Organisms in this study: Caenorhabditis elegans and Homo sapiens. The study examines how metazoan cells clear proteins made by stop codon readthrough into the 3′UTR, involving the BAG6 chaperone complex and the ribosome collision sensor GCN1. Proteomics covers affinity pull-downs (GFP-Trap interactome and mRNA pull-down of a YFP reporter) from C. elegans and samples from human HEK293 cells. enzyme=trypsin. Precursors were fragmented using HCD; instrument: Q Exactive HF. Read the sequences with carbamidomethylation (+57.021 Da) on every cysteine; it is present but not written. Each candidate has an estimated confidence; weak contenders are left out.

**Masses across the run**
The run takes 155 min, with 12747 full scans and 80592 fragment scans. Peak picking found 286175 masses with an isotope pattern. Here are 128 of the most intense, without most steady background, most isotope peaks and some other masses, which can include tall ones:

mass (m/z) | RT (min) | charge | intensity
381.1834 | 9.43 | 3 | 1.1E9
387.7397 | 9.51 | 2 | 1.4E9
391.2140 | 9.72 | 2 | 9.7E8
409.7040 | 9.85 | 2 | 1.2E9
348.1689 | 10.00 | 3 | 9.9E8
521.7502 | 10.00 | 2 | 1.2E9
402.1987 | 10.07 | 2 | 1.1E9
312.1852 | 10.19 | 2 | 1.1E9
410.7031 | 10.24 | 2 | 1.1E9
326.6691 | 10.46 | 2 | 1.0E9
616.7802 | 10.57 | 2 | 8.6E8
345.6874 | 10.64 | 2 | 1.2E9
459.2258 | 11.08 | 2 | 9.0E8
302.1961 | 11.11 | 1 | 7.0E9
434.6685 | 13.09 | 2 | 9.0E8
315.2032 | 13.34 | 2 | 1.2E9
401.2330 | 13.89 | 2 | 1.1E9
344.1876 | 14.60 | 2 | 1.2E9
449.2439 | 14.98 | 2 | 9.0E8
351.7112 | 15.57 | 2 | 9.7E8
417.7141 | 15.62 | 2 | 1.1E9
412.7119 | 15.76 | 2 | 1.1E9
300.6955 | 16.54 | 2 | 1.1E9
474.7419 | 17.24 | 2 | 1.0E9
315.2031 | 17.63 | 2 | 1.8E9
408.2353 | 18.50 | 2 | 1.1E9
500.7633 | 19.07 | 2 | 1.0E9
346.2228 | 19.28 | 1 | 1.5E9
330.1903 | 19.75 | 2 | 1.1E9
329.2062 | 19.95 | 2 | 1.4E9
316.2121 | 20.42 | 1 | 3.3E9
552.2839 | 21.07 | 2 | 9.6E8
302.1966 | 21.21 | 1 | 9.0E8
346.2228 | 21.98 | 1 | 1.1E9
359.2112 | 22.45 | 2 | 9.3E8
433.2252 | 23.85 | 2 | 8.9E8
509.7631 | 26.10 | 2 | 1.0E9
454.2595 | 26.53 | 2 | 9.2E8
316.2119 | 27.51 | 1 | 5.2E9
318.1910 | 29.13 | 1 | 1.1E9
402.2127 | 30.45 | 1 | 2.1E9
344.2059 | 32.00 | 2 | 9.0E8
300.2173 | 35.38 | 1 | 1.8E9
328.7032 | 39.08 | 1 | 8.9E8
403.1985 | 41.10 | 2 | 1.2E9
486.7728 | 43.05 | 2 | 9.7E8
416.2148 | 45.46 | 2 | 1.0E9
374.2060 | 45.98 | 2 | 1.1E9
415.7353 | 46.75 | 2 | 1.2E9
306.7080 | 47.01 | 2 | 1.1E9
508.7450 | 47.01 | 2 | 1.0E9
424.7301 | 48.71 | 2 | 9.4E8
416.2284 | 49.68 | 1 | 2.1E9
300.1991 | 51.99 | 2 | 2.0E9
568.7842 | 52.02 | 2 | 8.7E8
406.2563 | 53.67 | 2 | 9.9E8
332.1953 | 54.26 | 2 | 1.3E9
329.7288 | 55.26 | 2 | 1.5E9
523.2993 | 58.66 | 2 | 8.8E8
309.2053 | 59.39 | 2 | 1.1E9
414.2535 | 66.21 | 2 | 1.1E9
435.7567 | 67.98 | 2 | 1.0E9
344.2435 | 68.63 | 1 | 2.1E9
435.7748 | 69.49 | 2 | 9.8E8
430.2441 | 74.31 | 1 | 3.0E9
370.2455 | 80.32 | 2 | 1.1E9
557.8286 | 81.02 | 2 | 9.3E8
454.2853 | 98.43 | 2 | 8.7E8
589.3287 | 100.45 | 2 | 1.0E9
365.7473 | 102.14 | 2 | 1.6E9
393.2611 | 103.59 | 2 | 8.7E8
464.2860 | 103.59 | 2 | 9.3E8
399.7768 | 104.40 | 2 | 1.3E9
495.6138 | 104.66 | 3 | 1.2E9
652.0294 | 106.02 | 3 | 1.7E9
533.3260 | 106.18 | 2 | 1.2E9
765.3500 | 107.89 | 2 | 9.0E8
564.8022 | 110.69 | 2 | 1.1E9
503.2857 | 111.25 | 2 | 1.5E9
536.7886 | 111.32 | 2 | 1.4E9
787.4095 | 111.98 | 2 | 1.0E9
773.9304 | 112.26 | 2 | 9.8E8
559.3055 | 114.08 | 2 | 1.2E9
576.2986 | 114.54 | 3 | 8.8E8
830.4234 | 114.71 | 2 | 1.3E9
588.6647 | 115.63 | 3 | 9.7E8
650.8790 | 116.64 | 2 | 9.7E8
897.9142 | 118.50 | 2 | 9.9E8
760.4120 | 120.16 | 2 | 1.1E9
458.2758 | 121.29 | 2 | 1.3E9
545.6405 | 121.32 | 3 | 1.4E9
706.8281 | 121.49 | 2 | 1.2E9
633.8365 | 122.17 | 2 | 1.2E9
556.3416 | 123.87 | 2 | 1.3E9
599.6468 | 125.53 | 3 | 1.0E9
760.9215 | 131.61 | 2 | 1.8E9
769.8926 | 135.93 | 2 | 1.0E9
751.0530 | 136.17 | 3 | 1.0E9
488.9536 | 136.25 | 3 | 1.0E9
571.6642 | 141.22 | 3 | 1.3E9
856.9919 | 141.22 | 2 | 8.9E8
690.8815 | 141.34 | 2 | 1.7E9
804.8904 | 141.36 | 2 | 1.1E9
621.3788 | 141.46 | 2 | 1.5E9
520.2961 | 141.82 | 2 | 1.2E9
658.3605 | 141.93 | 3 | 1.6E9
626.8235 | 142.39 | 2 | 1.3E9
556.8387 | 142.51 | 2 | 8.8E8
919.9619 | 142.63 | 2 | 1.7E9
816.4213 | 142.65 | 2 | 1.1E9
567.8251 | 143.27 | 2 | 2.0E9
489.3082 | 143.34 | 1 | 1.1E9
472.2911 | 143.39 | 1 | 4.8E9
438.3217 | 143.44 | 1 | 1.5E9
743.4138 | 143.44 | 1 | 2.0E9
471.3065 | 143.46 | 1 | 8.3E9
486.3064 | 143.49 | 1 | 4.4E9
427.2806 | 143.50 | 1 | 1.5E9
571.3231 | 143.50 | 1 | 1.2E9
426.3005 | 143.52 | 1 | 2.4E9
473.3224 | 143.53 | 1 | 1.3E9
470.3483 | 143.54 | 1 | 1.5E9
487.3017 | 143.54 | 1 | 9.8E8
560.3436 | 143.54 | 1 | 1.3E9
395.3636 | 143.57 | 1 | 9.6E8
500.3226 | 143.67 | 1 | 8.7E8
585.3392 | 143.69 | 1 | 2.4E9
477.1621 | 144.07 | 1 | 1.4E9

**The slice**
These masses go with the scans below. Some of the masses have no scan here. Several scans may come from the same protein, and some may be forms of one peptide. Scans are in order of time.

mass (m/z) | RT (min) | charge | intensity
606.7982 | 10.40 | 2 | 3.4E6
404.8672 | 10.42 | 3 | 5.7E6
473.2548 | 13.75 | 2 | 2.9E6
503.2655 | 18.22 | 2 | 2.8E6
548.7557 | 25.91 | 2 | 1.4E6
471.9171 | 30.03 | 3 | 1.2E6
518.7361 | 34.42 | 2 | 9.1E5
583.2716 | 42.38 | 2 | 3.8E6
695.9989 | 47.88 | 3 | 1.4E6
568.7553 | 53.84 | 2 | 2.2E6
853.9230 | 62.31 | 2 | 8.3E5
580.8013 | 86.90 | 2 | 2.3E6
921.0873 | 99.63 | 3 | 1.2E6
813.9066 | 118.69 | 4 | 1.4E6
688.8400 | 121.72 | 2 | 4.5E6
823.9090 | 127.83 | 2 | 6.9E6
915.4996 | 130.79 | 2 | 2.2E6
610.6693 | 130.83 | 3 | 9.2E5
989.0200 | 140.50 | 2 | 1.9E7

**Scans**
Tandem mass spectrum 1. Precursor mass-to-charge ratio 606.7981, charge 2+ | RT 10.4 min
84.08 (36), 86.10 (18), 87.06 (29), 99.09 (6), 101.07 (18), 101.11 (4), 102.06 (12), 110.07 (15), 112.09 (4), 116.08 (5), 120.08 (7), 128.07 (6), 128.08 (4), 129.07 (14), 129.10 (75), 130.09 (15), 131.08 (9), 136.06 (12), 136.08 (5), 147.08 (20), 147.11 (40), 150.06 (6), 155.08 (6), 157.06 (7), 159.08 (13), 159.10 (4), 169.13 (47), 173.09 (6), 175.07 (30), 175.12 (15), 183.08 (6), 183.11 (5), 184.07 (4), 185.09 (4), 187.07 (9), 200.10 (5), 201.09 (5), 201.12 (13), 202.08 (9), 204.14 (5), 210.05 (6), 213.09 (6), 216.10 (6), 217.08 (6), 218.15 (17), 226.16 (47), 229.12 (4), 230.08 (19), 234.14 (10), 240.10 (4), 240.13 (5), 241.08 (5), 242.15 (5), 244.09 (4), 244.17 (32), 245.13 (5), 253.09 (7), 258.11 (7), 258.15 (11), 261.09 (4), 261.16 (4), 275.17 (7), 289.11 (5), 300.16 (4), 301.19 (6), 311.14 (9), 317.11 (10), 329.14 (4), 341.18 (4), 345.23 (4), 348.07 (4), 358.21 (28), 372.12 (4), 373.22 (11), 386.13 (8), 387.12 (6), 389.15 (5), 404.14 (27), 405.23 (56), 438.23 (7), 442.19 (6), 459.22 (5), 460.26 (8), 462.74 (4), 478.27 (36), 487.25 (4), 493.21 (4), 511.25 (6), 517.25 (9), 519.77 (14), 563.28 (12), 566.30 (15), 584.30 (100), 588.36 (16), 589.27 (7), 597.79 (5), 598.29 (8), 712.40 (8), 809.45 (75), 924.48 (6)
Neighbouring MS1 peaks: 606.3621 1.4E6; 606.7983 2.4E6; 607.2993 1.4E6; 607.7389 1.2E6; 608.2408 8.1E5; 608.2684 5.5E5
Rank 1: SSNDPKPEGGPK
Posterior probability: 0.99
From: Collagen triple helix repeat protein (C03C11.1, Q9XVT6)
Fragment ions: immonium K-NH3 at 84.08; immonium N at 87.06; immonium K at 101.11; immonium E at 102.06; y1-H2O at 129.10; y1-NH3 at 130.09; a2 at 147.08; y1 at 147.11; internal-GP at 155.08; b2-H2O at 157.06; internal-EG-CO at 159.08; b2 at 175.07; internal-SN-H2O at 184.07; internal-DP-CO at 185.09; internal-EG at 187.07; internal-SN at 202.08; internal-DP at 213.09; y2-H2O at 226.16; internal-ND at 230.08; internal-EGG at 244.09; y2 at 244.17; b3 at 289.11; y3 at 301.19; internal-SND at 317.11; y4-NH3 at 341.18; y4 at 358.21; b4-H2O at 386.13; b4-NH3 at 387.12; b4 at 404.14; y8(2+) at 405.23; internal-DPKP at 438.23; y9(2+) at 462.74; y5 at 487.25; y10-NH3(2+) at 511.25; y10(2+) at 519.77; y11(2+) at 563.28; y6-H2O at 566.30; y6 at 584.30; precursor-H2O(2+) at 597.79; precursor-NH3(2+) at 598.29; y7 at 712.40; y8 at 809.45; y9 at 924.48

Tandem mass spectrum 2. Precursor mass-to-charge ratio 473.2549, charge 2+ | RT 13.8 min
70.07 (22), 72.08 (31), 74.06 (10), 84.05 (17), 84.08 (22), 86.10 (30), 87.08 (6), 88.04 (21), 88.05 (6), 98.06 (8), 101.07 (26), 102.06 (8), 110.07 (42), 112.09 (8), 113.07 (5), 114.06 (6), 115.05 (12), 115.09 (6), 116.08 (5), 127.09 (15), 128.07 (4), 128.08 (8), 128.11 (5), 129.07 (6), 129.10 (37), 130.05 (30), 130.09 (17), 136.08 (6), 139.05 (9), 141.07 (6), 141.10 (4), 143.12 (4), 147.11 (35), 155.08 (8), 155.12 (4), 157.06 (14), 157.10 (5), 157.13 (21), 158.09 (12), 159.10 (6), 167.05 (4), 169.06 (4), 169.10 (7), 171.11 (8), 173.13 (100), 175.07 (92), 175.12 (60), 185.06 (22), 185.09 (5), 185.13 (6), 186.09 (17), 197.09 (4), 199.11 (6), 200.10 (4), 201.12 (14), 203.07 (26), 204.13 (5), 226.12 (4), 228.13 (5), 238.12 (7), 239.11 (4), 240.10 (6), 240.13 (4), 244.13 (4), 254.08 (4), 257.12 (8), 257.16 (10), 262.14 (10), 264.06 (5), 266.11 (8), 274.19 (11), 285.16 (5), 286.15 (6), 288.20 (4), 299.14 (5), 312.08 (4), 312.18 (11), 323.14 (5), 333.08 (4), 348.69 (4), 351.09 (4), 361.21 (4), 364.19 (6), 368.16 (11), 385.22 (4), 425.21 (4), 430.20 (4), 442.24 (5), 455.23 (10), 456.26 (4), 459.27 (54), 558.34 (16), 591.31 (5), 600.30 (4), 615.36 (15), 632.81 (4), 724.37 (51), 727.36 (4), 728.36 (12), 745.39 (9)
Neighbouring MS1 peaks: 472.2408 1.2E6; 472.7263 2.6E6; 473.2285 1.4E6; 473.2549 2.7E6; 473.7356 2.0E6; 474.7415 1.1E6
Rank 1: TVQQQVDK
Posterior probability: 0.90
From: Twitchin (unc-22, Q23551)
Fragment ions: immonium V at 72.08; a1 at 74.06; immonium Q-NH3 at 84.05; immonium K-NH3 at 84.08; immonium D at 88.04; immonium Q at 101.07; y1-H2O at 129.10; y1-NH3 at 130.09; y1 at 147.11; a2 at 173.13; b2 at 201.12; y2-H2O at 244.13; y2 at 262.14; y3 at 361.21; y6-H2O(2+) at 364.19; y5-NH3 at 600.30; y6-NH3 at 728.36; y6 at 745.39

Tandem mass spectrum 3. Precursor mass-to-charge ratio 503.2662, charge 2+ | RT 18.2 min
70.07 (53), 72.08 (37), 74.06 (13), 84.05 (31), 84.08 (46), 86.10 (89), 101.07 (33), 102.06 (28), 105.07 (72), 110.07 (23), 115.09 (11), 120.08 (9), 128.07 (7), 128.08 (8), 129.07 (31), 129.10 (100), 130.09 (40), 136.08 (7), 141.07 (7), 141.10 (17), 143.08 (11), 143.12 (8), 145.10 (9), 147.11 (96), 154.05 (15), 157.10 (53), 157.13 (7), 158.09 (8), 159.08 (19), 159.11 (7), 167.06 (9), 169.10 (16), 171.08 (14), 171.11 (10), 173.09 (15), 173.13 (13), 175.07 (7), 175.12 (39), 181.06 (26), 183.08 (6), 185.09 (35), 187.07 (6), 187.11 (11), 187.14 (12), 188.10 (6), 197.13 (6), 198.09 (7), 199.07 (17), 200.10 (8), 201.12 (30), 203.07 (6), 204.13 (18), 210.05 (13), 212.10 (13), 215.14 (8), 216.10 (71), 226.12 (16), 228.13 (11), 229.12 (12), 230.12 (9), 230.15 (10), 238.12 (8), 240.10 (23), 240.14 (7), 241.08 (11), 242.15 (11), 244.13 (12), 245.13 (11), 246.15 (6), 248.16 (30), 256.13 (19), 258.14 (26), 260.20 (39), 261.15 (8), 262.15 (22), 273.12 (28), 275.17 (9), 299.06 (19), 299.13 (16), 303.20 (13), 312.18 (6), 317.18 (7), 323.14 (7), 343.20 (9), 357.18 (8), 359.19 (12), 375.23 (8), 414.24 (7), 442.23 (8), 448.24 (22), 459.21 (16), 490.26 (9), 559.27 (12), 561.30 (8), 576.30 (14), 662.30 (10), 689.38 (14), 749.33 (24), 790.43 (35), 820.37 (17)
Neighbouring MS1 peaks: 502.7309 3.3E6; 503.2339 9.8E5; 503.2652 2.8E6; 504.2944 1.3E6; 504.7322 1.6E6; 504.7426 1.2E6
Rank 1: SQTLQAETK
Posterior probability: 0.99
From: Twitchin (unc-22, Q23551)
Fragment ions: immonium T at 74.06; immonium E-H2O at 84.05; immonium K-NH3 at 84.08; immonium L/I at 86.10; immonium Q at 101.07; immonium E at 102.06; y1-H2O at 129.10; y1-NH3 at 130.09; y1 at 147.11; a2 at 188.10; b2-H2O at 198.09; b2-NH3 at 199.07; b2 at 216.10; y2-H2O at 230.15; y2 at 248.16; b3-H2O at 299.13; internal-QTL at 343.20; y3-H2O at 359.19; internal-TLQA at 414.24; internal-LQAE at 442.23; y4 at 448.24; y5-NH3 at 559.27; y5 at 576.30; y6 at 689.38; y7 at 790.43
Probably co-isolated: SPASGDDDIK/2 at m/z 502.73, with b2 at 185.09; b3 at 256.13; y2 at 260.20; y3 at 375.23; y6 at 662.30; y8 at 820.37

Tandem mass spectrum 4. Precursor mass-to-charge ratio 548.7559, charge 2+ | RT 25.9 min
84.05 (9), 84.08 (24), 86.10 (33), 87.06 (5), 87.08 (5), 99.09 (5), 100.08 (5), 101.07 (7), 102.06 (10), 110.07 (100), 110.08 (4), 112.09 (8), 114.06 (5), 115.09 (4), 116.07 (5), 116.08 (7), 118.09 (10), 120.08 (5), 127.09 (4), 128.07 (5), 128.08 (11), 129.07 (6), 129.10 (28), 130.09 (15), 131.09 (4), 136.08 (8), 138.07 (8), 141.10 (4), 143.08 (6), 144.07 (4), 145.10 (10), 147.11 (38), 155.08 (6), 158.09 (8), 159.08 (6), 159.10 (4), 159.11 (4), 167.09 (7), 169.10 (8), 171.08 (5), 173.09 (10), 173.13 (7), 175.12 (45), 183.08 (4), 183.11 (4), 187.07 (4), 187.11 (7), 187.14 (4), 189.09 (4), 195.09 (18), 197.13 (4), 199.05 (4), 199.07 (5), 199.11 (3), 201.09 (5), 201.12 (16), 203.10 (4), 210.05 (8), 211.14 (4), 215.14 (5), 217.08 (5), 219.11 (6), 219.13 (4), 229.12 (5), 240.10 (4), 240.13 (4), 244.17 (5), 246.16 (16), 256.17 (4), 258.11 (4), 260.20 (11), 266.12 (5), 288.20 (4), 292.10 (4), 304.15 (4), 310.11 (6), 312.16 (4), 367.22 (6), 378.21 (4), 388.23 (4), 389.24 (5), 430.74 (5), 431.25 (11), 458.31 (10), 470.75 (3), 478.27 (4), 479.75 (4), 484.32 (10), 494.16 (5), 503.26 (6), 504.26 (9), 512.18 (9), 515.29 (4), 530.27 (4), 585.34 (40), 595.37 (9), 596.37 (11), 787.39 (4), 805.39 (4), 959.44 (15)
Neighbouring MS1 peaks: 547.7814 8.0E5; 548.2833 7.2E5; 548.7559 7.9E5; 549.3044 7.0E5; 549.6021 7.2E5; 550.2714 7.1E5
Rank 1: HGDSDPLEAR
Posterior probability: 0.99
From: Twitchin (unc-22, Q23551)
Fragment ions: immonium E-H2O at 84.05; immonium L/I at 86.10; immonium E at 102.06; immonium H at 110.07; immonium R-NH3 at 112.09; y1-NH3 at 158.09; a2 at 167.09; y1 at 175.12; b2 at 195.09; y2 at 246.16; b3-H2O at 292.10; b3 at 310.11; b5-H2O at 494.16; b5 at 512.18; y5 at 585.34; y7 at 787.39; y9 at 959.44

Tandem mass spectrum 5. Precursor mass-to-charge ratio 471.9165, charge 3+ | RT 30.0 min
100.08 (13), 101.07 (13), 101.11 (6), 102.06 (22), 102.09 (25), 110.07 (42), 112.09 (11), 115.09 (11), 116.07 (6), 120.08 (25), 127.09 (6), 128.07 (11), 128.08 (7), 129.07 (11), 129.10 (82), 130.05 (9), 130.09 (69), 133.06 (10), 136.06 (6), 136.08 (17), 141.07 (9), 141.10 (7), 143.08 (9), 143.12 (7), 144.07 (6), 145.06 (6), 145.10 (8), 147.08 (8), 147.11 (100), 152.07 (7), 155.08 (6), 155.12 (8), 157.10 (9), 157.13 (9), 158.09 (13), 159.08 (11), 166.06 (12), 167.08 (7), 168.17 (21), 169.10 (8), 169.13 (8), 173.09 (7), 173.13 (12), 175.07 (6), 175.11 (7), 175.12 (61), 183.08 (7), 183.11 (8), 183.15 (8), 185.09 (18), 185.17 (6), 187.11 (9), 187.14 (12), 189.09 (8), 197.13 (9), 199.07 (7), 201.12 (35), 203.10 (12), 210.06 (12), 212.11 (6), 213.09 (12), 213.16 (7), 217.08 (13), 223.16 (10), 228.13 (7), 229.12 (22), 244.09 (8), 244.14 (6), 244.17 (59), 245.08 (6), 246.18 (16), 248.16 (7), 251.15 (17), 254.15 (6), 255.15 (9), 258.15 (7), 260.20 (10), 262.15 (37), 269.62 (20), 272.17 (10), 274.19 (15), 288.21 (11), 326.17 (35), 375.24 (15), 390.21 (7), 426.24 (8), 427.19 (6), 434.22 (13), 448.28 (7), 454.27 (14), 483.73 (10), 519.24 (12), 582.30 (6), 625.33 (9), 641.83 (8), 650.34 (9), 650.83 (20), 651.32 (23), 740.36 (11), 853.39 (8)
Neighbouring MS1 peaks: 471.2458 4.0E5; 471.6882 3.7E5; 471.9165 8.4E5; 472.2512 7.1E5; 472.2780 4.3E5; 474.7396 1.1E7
Rank 1: IHREDLSDTTVK
Posterior probability: 0.99
From: Twitchin (unc-22, Q23551)
Fragment ions: immonium K at 101.11; immonium E at 102.06; immonium H at 110.07; immonium R-NH3 at 112.09; y1-H2O at 129.10; y1-NH3 at 130.09; y1 at 147.11; a2 at 223.16; y2 at 246.18; b2 at 251.15; b5(2+) at 326.17; y11(3+) at 434.22; y4 at 448.28; b8(2+) at 483.73; y10(2+) at 582.30; y11-H2O(2+) at 641.83; y6 at 650.34; y11(2+) at 650.83; b5 at 651.32

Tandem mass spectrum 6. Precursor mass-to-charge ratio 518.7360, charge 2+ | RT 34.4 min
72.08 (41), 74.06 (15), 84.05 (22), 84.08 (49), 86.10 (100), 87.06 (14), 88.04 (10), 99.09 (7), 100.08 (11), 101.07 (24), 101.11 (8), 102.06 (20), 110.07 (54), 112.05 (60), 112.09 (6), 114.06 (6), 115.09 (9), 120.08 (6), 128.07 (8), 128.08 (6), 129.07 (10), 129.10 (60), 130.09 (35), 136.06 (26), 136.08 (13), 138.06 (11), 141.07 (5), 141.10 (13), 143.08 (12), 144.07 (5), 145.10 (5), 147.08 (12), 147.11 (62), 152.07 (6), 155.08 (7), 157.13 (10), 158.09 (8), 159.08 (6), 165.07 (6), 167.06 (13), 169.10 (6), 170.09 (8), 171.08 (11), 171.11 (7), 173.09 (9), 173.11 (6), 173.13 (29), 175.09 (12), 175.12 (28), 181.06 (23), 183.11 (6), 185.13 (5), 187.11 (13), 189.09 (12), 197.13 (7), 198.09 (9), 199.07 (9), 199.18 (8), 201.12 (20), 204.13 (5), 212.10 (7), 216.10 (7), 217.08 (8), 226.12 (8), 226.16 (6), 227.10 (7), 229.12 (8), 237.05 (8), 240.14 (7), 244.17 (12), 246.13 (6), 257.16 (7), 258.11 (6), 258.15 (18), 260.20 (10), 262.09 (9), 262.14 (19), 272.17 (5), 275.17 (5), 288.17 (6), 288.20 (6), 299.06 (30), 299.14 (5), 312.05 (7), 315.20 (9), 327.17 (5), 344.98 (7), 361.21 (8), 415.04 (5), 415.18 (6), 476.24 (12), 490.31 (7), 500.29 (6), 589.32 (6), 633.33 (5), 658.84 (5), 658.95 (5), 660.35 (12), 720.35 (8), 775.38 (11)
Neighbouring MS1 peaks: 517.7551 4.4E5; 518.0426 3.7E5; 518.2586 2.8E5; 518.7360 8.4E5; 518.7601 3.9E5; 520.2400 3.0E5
Rank 1: NM(ox)DAIDVDK
Posterior probability: 0.99
From: Twitchin (unc-22, Q23551)
Fragment ions: immonium V at 72.08; immonium K-NH3 at 84.08; immonium L/I at 86.10; a1 at 87.06; immonium D at 88.04; immonium K at 101.11; y1-H2O at 129.10; y1-NH3 at 130.09; y1 at 147.11; b2-CH4SO at 198.09; b2 at 262.09; y2 at 262.14; y3 at 361.21; internal-DAID at 415.18; y4 at 476.24; y5 at 589.32; y6 at 660.35; y7 at 775.38

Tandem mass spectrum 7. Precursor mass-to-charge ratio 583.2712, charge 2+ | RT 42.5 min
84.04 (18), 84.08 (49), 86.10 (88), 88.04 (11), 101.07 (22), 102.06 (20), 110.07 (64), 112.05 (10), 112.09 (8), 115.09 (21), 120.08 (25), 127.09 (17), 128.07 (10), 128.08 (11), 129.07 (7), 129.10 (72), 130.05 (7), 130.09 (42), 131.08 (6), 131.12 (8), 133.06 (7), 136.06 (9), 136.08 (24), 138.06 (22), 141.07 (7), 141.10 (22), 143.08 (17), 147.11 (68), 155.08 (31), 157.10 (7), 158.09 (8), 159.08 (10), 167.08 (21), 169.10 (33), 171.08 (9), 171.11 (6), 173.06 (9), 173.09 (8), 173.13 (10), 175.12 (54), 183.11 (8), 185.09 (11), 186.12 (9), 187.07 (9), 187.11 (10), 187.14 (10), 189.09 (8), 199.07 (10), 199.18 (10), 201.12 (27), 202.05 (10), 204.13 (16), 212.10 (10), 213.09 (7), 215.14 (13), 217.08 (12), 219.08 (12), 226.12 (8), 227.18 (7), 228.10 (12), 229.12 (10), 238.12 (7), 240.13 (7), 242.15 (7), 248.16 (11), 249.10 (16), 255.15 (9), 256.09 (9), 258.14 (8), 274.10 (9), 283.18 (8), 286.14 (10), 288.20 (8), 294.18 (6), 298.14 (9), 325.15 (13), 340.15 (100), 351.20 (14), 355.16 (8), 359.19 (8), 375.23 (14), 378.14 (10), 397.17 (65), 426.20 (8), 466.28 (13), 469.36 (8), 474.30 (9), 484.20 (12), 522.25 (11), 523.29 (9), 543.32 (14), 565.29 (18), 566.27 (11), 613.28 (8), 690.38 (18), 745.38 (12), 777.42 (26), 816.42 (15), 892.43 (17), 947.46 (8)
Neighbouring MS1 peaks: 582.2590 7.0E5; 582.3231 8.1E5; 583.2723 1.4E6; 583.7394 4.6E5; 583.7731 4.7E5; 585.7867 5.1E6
Rank 1: AM(ox)MASDSPAIR
Posterior probability: 0.90
From: Multifunctional protein pyr-1 (pyr-1, Q18990)
Fragment ions: immonium L/I at 86.10; immonium D at 88.04; immonium R-NH3 at 112.09; b2-CH4SO at 155.08; y1-NH3 at 158.09; y1 at 175.12; b2 at 219.08; y2 at 288.20; y5 at 543.32; y7 at 745.38; y8 at 816.42; y9 at 947.46

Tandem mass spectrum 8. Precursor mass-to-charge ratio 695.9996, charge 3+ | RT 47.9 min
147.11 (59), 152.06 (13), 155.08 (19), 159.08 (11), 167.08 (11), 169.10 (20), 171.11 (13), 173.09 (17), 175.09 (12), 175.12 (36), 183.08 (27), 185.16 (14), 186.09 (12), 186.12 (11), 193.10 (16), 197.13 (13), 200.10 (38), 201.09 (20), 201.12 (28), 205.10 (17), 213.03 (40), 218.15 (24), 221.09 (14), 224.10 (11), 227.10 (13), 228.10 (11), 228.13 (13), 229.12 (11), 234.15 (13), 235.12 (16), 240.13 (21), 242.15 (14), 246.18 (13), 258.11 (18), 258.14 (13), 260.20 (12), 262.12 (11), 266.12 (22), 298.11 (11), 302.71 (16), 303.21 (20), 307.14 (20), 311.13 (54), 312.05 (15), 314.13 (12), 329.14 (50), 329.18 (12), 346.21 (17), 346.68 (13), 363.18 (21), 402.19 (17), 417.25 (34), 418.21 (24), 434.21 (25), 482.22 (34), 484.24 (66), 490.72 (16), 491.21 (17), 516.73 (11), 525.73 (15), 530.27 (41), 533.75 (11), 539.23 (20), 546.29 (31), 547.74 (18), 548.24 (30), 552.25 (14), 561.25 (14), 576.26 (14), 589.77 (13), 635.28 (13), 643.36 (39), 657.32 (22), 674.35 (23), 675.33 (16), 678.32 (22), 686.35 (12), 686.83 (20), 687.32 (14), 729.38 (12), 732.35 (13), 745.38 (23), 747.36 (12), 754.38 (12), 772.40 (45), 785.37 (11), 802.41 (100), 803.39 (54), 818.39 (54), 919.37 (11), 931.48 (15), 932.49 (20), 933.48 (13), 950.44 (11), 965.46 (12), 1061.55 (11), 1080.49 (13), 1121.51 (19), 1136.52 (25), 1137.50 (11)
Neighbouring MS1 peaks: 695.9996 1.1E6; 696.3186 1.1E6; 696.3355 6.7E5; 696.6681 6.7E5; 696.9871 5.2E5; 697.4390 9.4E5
Rank 1: APHQPSGQFGGGYGAQEAQAK
Posterior probability: 0.99
From: K Homology domain-containing protein (fubl-2, Q23487)
Fragment ions: y1 at 147.11; b2 at 169.10; y2-NH3 at 201.12; y2 at 218.15; internal-FGG at 262.12; internal-AQE-H2O at 311.13; internal-AQE at 329.14; y3-NH3 at 329.18; y3 at 346.21; internal-PHQ at 363.18; b8(2+) at 402.19; y4 at 417.25; b4 at 434.21; y5 at 546.29; b12-H2O(2+) at 552.25; b12(2+) at 561.25; b7-H2O at 657.32; y6 at 674.35; b7 at 675.33; y7 at 745.38; b8-H2O at 785.37; y8 at 802.41; b8 at 803.39; b9 at 950.44; y9 at 965.46; b12 at 1121.51; y12 at 1136.52

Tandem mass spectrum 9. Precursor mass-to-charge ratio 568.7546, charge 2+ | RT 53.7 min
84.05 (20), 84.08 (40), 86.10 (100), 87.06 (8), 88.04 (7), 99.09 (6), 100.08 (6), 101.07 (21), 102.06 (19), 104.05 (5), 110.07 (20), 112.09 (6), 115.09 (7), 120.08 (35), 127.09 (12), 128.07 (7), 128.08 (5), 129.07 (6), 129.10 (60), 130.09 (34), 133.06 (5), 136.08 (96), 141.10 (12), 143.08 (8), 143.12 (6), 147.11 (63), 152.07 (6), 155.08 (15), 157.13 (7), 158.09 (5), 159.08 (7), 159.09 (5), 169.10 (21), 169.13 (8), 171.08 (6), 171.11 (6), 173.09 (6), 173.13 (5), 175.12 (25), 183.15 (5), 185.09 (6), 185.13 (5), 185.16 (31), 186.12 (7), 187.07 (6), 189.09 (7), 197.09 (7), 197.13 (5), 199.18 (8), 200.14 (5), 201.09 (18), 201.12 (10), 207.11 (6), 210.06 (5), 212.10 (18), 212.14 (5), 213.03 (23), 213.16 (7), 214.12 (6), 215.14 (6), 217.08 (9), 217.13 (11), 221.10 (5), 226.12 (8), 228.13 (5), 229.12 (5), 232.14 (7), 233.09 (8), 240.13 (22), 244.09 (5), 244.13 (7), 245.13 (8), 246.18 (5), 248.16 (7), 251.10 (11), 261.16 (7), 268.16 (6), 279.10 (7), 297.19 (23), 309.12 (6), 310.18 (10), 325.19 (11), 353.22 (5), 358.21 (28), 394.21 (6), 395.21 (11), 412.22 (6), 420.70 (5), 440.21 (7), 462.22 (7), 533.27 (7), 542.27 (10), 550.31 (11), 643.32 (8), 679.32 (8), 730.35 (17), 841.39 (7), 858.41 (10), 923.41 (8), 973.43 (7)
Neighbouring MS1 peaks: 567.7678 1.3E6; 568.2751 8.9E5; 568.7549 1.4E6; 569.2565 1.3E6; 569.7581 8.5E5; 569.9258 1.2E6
Rank 1: YDQSTFYGR
Posterior probability: 0.99
From: Sidoreflexin (sfxn-2, Q09972)
Fragment ions: immonium Q-NH3 at 84.05; immonium D at 88.04; immonium Q at 101.07; immonium R-NH3 at 112.09; immonium F at 120.08; immonium Y at 136.08; y1-NH3 at 158.09; y1 at 175.12; y2 at 232.14; a2 at 251.10; b2 at 279.10; y3 at 395.21; y7-H2O(2+) at 420.70; y4 at 542.27; y5 at 643.32; y6 at 730.35; y7-NH3 at 841.39; y7 at 858.41; y8 at 973.43

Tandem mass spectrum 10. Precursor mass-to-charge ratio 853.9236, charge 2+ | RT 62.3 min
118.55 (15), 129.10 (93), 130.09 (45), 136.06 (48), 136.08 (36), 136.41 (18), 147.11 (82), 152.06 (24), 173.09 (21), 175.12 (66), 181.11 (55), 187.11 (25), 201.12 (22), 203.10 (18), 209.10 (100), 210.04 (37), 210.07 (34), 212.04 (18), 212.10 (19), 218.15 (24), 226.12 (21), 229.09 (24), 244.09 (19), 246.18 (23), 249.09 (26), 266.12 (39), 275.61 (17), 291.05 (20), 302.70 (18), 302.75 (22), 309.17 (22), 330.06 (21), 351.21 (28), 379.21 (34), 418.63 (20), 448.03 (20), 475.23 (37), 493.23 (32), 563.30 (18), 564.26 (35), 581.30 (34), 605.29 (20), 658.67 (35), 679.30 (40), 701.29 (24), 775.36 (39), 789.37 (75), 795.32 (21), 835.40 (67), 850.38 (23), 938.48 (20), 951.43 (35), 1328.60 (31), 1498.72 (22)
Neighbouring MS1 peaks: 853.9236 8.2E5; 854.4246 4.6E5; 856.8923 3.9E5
Rank 1: HAGLYTLTATNASGSDK
Posterior probability: 0.99
From: Twitchin (unc-22, Q23551)
Fragment ions: y1-H2O at 129.10; y1-NH3 at 130.09; immonium Y at 136.08; y1 at 147.11; a2 at 181.11; b2 at 209.10; b3 at 266.12; a4 at 351.21; b4 at 379.21; y5 at 493.23; b11-H2O(2+) at 563.30; y6 at 564.26; y9 at 850.38; y10 at 951.43; y15 at 1498.72

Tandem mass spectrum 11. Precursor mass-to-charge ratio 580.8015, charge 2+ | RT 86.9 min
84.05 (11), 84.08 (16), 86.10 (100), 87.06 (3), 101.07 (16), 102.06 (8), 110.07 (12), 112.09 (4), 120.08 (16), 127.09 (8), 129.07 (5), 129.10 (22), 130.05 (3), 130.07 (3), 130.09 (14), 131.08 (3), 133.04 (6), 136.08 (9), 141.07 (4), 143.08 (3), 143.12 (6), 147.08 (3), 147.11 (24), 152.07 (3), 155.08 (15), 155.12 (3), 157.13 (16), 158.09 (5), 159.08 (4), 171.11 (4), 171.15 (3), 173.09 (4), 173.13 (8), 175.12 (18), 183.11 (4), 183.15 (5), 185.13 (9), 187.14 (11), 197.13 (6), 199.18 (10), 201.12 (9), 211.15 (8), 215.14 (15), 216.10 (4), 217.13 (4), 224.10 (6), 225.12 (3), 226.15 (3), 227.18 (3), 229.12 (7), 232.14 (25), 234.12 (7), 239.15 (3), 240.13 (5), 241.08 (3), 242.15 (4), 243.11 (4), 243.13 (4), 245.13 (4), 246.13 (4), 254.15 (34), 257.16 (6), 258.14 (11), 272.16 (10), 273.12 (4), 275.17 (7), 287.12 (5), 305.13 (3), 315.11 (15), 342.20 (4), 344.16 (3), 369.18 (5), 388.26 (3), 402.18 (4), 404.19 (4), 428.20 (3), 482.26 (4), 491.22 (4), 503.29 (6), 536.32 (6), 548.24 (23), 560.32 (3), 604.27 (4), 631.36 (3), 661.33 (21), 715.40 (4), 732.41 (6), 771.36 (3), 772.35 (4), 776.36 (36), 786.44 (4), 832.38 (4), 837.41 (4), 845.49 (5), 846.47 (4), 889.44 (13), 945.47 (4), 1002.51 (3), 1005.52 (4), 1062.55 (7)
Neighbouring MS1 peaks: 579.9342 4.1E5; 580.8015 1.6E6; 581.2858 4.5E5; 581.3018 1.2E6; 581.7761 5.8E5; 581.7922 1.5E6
Rank 1: GTLIDLGSGDGR
Posterior probability: 0.99
From: ATP synthase subunit C lysine N-methyltransferase (Y39A1A.21, Q9XX11)
Fragment ions: immonium L/I at 86.10; immonium R-NH3 at 112.09; a2 at 131.08; b2-H2O at 141.07; y1-NH3 at 158.09; b2 at 159.08; y1 at 175.12; y2 at 232.14; internal-LGS-H2O at 240.13; b3-H2O at 254.15; internal-LGS at 258.14; b3 at 272.16; internal-LID at 342.20; y4 at 404.19; b5-H2O at 482.26; y5 at 491.22; y6 at 548.24; y7 at 661.33; y8 at 776.36; y9 at 889.44; y10 at 1002.51

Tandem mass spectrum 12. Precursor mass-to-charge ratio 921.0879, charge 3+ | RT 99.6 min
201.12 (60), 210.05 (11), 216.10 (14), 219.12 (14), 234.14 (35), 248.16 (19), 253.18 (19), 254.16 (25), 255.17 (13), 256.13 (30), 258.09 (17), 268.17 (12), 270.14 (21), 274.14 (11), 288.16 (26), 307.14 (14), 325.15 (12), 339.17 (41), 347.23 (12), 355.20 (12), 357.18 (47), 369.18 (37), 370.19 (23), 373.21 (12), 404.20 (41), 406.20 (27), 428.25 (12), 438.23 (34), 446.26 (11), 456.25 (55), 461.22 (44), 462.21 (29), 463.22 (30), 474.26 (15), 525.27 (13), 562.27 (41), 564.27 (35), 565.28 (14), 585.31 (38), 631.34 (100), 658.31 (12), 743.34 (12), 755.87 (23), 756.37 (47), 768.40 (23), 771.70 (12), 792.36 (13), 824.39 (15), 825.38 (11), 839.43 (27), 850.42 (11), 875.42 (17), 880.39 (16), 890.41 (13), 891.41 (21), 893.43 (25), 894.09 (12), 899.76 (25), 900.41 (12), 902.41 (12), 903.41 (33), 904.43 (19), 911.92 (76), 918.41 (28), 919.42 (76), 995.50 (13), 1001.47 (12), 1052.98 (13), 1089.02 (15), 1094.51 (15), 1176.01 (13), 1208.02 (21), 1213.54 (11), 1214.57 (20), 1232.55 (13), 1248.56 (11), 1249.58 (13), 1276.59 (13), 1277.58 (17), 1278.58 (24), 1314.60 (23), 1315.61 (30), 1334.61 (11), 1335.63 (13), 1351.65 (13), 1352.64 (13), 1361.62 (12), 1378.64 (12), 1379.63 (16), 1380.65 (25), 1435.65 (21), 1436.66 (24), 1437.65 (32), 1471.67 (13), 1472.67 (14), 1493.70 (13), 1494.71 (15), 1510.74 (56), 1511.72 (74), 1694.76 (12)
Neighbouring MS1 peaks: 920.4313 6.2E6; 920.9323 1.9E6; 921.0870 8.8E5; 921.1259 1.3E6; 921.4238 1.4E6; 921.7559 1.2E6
Rank 1: M(ox)VSDHADGFSPYTFSRPTTADDLSK
Posterior probability: 0.35
Other contenders: MVSDH(ox)ADGFSPYTFSRPTTADDLSK - 0.05
The doubt is over which residue is modified.
From: Multifunctional protein pyr-1 (pyr-1, Q18990), if the peptide is right
Fragment ions (first sequence): a2 at 219.12; y2 at 234.14; b3-CH4SO at 270.14; y3 at 347.23; y8 at 850.42; y16(2+) at 893.43; precursor-CH4SO(3+) at 899.76; y18(2+) at 995.50; y19(2+) at 1052.98; b22(2+) at 1208.02; y22(2+) at 1214.57; y23-NH3(2+) at 1249.58

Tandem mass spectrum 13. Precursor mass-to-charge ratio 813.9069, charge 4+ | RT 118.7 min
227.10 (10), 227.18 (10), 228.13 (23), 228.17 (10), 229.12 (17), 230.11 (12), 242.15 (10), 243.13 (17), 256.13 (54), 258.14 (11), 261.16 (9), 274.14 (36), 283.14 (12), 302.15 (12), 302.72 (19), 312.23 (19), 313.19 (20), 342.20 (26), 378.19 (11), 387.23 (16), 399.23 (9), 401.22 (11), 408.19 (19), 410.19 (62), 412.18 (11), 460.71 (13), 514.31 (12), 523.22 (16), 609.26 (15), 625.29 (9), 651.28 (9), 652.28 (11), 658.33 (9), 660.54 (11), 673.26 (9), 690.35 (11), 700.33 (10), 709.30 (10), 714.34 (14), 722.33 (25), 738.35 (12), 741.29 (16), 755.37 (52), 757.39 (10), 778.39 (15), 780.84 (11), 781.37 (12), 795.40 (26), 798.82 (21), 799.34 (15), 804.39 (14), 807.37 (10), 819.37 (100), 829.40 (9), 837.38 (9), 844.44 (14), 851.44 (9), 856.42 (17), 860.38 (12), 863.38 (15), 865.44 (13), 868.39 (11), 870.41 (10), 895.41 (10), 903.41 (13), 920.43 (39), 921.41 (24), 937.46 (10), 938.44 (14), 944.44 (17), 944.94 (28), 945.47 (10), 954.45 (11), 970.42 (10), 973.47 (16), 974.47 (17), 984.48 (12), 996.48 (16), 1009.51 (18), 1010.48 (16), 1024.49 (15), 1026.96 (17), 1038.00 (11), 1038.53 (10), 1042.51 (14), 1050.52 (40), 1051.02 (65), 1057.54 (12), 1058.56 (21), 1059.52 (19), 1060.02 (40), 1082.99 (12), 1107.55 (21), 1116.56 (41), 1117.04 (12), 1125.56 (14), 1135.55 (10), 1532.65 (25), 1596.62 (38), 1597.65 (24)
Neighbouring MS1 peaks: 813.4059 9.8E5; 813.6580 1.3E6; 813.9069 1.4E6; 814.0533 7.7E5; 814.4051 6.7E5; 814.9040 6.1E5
Rank 1: LVVMAVSEHIENAGVHSGDATLVTPAQDM(ox)NK with an M+3 precursor
Posterior probability: 0.80
Other contenders: LVVMAVSEHIEN(deam)AGVHSGDATLVTPAQDM(ox)NK with an M+2 precursor - 0.05
The extra dalton could be deamidation or an isotope peak.
From: Multifunctional protein pyr-1 (pyr-1, Q18990)
Fragment ions (first sequence): internal-AGV at 228.13; internal-AVS at 258.14; y2 at 261.16; internal-VMA at 302.15; b3 at 312.23; y7-CH4SO(2+) at 378.19; internal-VVMA at 401.22; y3 at 408.19; y7(2+) at 410.19; internal-PAQD at 412.18; y8(2+) at 460.71; b5 at 514.31; y4 at 523.22; y5 at 651.28; y5 iso1 at 652.28; internal-PAQDM(ox)N at 673.26; y7-CH4SO at 755.37; y7 at 819.37; y8-CH4SO at 856.42; y8 at 920.43; b19(2+) at 973.47; b21-H2O(2+) at 1050.52; b21-NH3(2+) at 1051.02; b21(2+) at 1059.52; b21(2+) iso1 at 1060.02; b22-NH3(2+) at 1107.55

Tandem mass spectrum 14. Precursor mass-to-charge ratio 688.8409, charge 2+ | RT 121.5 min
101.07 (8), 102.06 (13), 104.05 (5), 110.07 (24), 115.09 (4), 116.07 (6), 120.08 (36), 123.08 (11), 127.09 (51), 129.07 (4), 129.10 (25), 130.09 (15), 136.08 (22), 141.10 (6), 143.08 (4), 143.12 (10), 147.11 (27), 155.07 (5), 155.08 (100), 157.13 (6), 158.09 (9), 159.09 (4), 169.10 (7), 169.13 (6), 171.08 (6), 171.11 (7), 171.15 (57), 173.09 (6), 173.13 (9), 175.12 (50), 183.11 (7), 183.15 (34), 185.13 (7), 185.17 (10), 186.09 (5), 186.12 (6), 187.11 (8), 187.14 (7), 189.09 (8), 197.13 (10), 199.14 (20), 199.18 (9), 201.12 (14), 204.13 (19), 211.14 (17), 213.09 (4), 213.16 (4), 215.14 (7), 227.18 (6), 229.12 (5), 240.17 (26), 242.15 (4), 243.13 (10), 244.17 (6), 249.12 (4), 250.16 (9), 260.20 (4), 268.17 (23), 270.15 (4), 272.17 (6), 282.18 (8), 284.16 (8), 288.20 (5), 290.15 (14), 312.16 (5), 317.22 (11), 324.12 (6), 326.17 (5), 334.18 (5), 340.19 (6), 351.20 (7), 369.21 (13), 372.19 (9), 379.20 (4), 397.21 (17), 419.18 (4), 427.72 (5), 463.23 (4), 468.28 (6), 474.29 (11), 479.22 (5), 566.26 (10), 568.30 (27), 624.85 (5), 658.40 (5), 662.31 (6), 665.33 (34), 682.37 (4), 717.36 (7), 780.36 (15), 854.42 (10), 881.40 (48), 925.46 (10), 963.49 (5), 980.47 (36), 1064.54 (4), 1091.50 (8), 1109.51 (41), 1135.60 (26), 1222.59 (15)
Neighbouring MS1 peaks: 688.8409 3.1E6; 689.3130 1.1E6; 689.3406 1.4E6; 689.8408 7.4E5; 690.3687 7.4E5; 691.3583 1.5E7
Rank 1: GPIEVTDVFEDR
Posterior probability: 0.99
From: Twitchin (unc-22, Q23551)
Fragment ions: immonium E at 102.06; immonium F at 120.08; a2 at 127.09; b2 at 155.08; y1-NH3 at 158.09; internal-VT-CO at 173.13; y1 at 175.12; internal-VT-H2O at 183.11; internal-PI-CO at 183.15; internal-VT at 201.12; internal-PI at 211.14; internal-IE-CO at 215.14; internal-EV at 229.12; a3 at 240.17; internal-IE at 243.13; b3-H2O at 250.16; b3 at 268.17; y2 at 290.15; internal-PIE at 340.19; a4 at 369.21; b4-H2O at 379.20; b4 at 397.21; y3 at 419.18; y4 at 566.26; y5 at 665.33; y6 at 780.36; y7 at 881.40; y8 at 980.47; y9-H2O at 1091.50; y9 at 1109.51; y10 at 1222.59

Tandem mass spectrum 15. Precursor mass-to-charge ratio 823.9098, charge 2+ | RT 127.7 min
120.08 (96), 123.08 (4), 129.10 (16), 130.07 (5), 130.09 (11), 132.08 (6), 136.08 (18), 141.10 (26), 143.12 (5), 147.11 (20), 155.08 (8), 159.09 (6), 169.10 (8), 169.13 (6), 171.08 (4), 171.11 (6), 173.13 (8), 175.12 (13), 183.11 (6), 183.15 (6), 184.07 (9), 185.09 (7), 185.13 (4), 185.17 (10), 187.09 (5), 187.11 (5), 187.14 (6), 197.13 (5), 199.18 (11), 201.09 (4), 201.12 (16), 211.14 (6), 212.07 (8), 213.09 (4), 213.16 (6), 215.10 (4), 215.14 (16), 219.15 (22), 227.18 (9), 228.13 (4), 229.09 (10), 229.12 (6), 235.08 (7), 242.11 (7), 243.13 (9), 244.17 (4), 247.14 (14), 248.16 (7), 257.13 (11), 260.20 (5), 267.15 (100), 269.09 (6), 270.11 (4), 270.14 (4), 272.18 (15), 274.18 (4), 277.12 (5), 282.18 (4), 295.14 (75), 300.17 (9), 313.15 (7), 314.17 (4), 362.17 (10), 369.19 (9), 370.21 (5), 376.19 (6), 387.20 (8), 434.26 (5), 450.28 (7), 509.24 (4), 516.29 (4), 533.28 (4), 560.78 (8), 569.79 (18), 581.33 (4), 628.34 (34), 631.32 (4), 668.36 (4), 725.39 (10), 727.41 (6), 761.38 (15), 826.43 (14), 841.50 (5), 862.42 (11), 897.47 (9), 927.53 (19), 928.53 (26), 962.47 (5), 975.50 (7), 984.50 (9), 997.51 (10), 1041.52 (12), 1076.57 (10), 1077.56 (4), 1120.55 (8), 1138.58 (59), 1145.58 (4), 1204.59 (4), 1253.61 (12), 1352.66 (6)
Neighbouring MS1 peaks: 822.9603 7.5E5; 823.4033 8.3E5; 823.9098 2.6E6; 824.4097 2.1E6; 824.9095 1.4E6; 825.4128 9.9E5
Rank 1: FFVDPGSATGSFSVTK
Posterior probability: 0.99
From: Vacuolar protein sorting-associated protein 29 (vps-29, Q86D99)
Fragment ions: immonium F at 120.08; y1-H2O at 129.10; y1-NH3 at 130.09; y1 at 147.11; internal-PG at 155.08; internal-SV-H2O at 169.10; internal-VT-CO at 173.13; internal-VT-H2O at 183.11; internal-DP-CO at 185.09; internal-SV at 187.11; internal-VT at 201.12; internal-DP at 213.09; internal-VD at 215.10; internal-FV-CO at 219.15; internal-PGS at 242.11; internal-FV at 247.14; y2 at 248.16; a2 at 267.15; internal-DPG at 270.11; b2 at 295.14; internal-PGSA at 313.15; internal-FVD at 362.17; y4 at 434.26; b4 at 509.24; y12-H2O(2+) at 560.78; y12(2+) at 569.79; y5 at 581.33; y6 at 668.36; y7 at 725.39; y8 at 826.43; y9 at 897.47; y10 at 984.50; y11 at 1041.52; y12-H2O at 1120.55; y12 at 1138.58; y13 at 1253.61; y14 at 1352.66

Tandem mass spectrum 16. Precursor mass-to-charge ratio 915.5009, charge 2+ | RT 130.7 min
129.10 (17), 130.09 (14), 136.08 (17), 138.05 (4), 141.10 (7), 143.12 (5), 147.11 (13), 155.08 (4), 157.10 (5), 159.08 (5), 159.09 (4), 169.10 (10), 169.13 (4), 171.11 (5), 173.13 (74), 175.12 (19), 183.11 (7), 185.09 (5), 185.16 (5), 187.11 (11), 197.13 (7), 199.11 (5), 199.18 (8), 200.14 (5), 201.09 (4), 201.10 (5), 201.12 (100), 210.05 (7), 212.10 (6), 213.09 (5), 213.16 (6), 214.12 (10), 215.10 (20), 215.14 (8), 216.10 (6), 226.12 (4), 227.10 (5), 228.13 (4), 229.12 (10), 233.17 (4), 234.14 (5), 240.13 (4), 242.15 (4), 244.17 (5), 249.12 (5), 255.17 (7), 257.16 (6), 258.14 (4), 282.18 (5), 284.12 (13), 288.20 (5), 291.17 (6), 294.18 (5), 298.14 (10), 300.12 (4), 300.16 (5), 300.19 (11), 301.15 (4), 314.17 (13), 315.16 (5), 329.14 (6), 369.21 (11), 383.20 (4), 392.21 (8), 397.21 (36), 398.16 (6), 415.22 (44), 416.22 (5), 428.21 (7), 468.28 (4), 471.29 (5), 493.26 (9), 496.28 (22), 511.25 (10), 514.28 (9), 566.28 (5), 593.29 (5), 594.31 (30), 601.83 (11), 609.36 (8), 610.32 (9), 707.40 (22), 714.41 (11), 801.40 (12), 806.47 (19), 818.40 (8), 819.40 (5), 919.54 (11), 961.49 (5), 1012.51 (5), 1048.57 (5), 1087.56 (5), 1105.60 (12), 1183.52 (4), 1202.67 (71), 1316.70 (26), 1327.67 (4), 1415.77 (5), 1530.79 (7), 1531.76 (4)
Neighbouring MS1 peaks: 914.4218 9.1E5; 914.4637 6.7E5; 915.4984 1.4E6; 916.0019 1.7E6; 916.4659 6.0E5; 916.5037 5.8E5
Rank 1: TVVDVNPGEIVITTTGSK
Posterior probability: 0.99
From: Twitchin (unc-22, Q23551)
Fragment ions: y1-H2O at 129.10; y1-NH3 at 130.09; y1 at 147.11; internal-PG at 155.08; internal-TG at 159.08; a2 at 173.13; b2-H2O at 183.11; internal-IV-CO at 185.16; internal-VD-CO at 187.11; internal-IT-H2O at 197.13; b2 at 201.12; internal-NP at 212.10; internal-IV at 213.16; internal-VN at 214.12; internal-VD at 215.10; internal-IT at 215.14; y2 at 234.14; b3-H2O at 282.18; internal-PGE at 284.12; y3 at 291.17; internal-GEI at 300.16; b3 at 300.19; internal-VVD at 314.17; internal-DVN at 329.14; y4 at 392.21; b4-H2O at 397.21; internal-NPGE at 398.16; b4 at 415.22; internal-VDVN at 428.21; y5 at 493.26; b5-H2O at 496.28; b5 at 514.28; y6 at 594.31; y12(2+) at 601.83; internal-PGEIVI at 609.36; b6-H2O at 610.32; y7 at 707.40; y8 at 806.47; y9 at 919.54; y10 at 1048.57; y11 at 1105.60; y12 at 1202.67; y13 at 1316.70; y14 at 1415.77; y15 at 1530.79

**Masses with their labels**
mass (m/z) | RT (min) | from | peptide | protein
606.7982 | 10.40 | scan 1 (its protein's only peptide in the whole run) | SSNDPKPEGGPK | C03C11.1 (rests on one peptide)
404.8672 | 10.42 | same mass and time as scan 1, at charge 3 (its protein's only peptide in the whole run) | SSNDPKPEGGPK | C03C11.1 (rests on one peptide)
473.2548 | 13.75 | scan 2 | TVQQQVDK | unc-22
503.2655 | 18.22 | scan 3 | SQTLQAETK | unc-22
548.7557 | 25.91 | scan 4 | HGDSDPLEAR | unc-22
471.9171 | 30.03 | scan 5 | IHREDLSDTTVK | unc-22
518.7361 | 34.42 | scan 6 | NM(ox)DAIDVDK | unc-22
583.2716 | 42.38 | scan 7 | AM(ox)MASDSPAIR | pyr-1
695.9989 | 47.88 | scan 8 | APHQPSGQFGGGYGAQEAQAK | fubl-2
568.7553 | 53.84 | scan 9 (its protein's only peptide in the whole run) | YDQSTFYGR | sfxn-2 (rests on one peptide)
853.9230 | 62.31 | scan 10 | HAGLYTLTATNASGSDK | unc-22
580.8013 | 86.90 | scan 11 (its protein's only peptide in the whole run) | GTLIDLGSGDGR | Y39A1A.21 (rests on one peptide)
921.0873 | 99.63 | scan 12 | M(ox)VSDHADGFSPYTFSRPTTADDLSK (only a guess) | pyr-1, if the peptide is right
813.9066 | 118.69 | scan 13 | LVVMAVSEHIENAGVHSGDATLVTPAQDM(ox)NK with an M+3 precursor (uncertain) | pyr-1
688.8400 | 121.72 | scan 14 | GPIEVTDVFEDR | unc-22
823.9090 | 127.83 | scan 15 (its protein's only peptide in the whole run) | FFVDPGSATGSFSVTK | vps-29 (rests on one peptide)
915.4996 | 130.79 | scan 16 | TVVDVNPGEIVITTTGSK | unc-22
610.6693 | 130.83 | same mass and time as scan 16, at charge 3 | TVVDVNPGEIVITTTGSK | unc-22
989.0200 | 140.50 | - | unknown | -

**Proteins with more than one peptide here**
- Scans 2, 3, 4, 5, 6, 10, 14 and 16: 8 peptides of Twitchin (unc-22, Q23551). These scans cover residues 494-502, 1137-1144, 1699-1707, 2453-2469, 2681-2692, 2777-2788, 3442-3451 and 4886-4903 of its 7158 residues.
- Scans 7 and 13: 2 peptides of Multifunctional protein pyr-1 (pyr-1, Q18990). These scans cover residues 1148-1178 and 1243-1253 of its 2198 residues. Scan 12 may belong here too.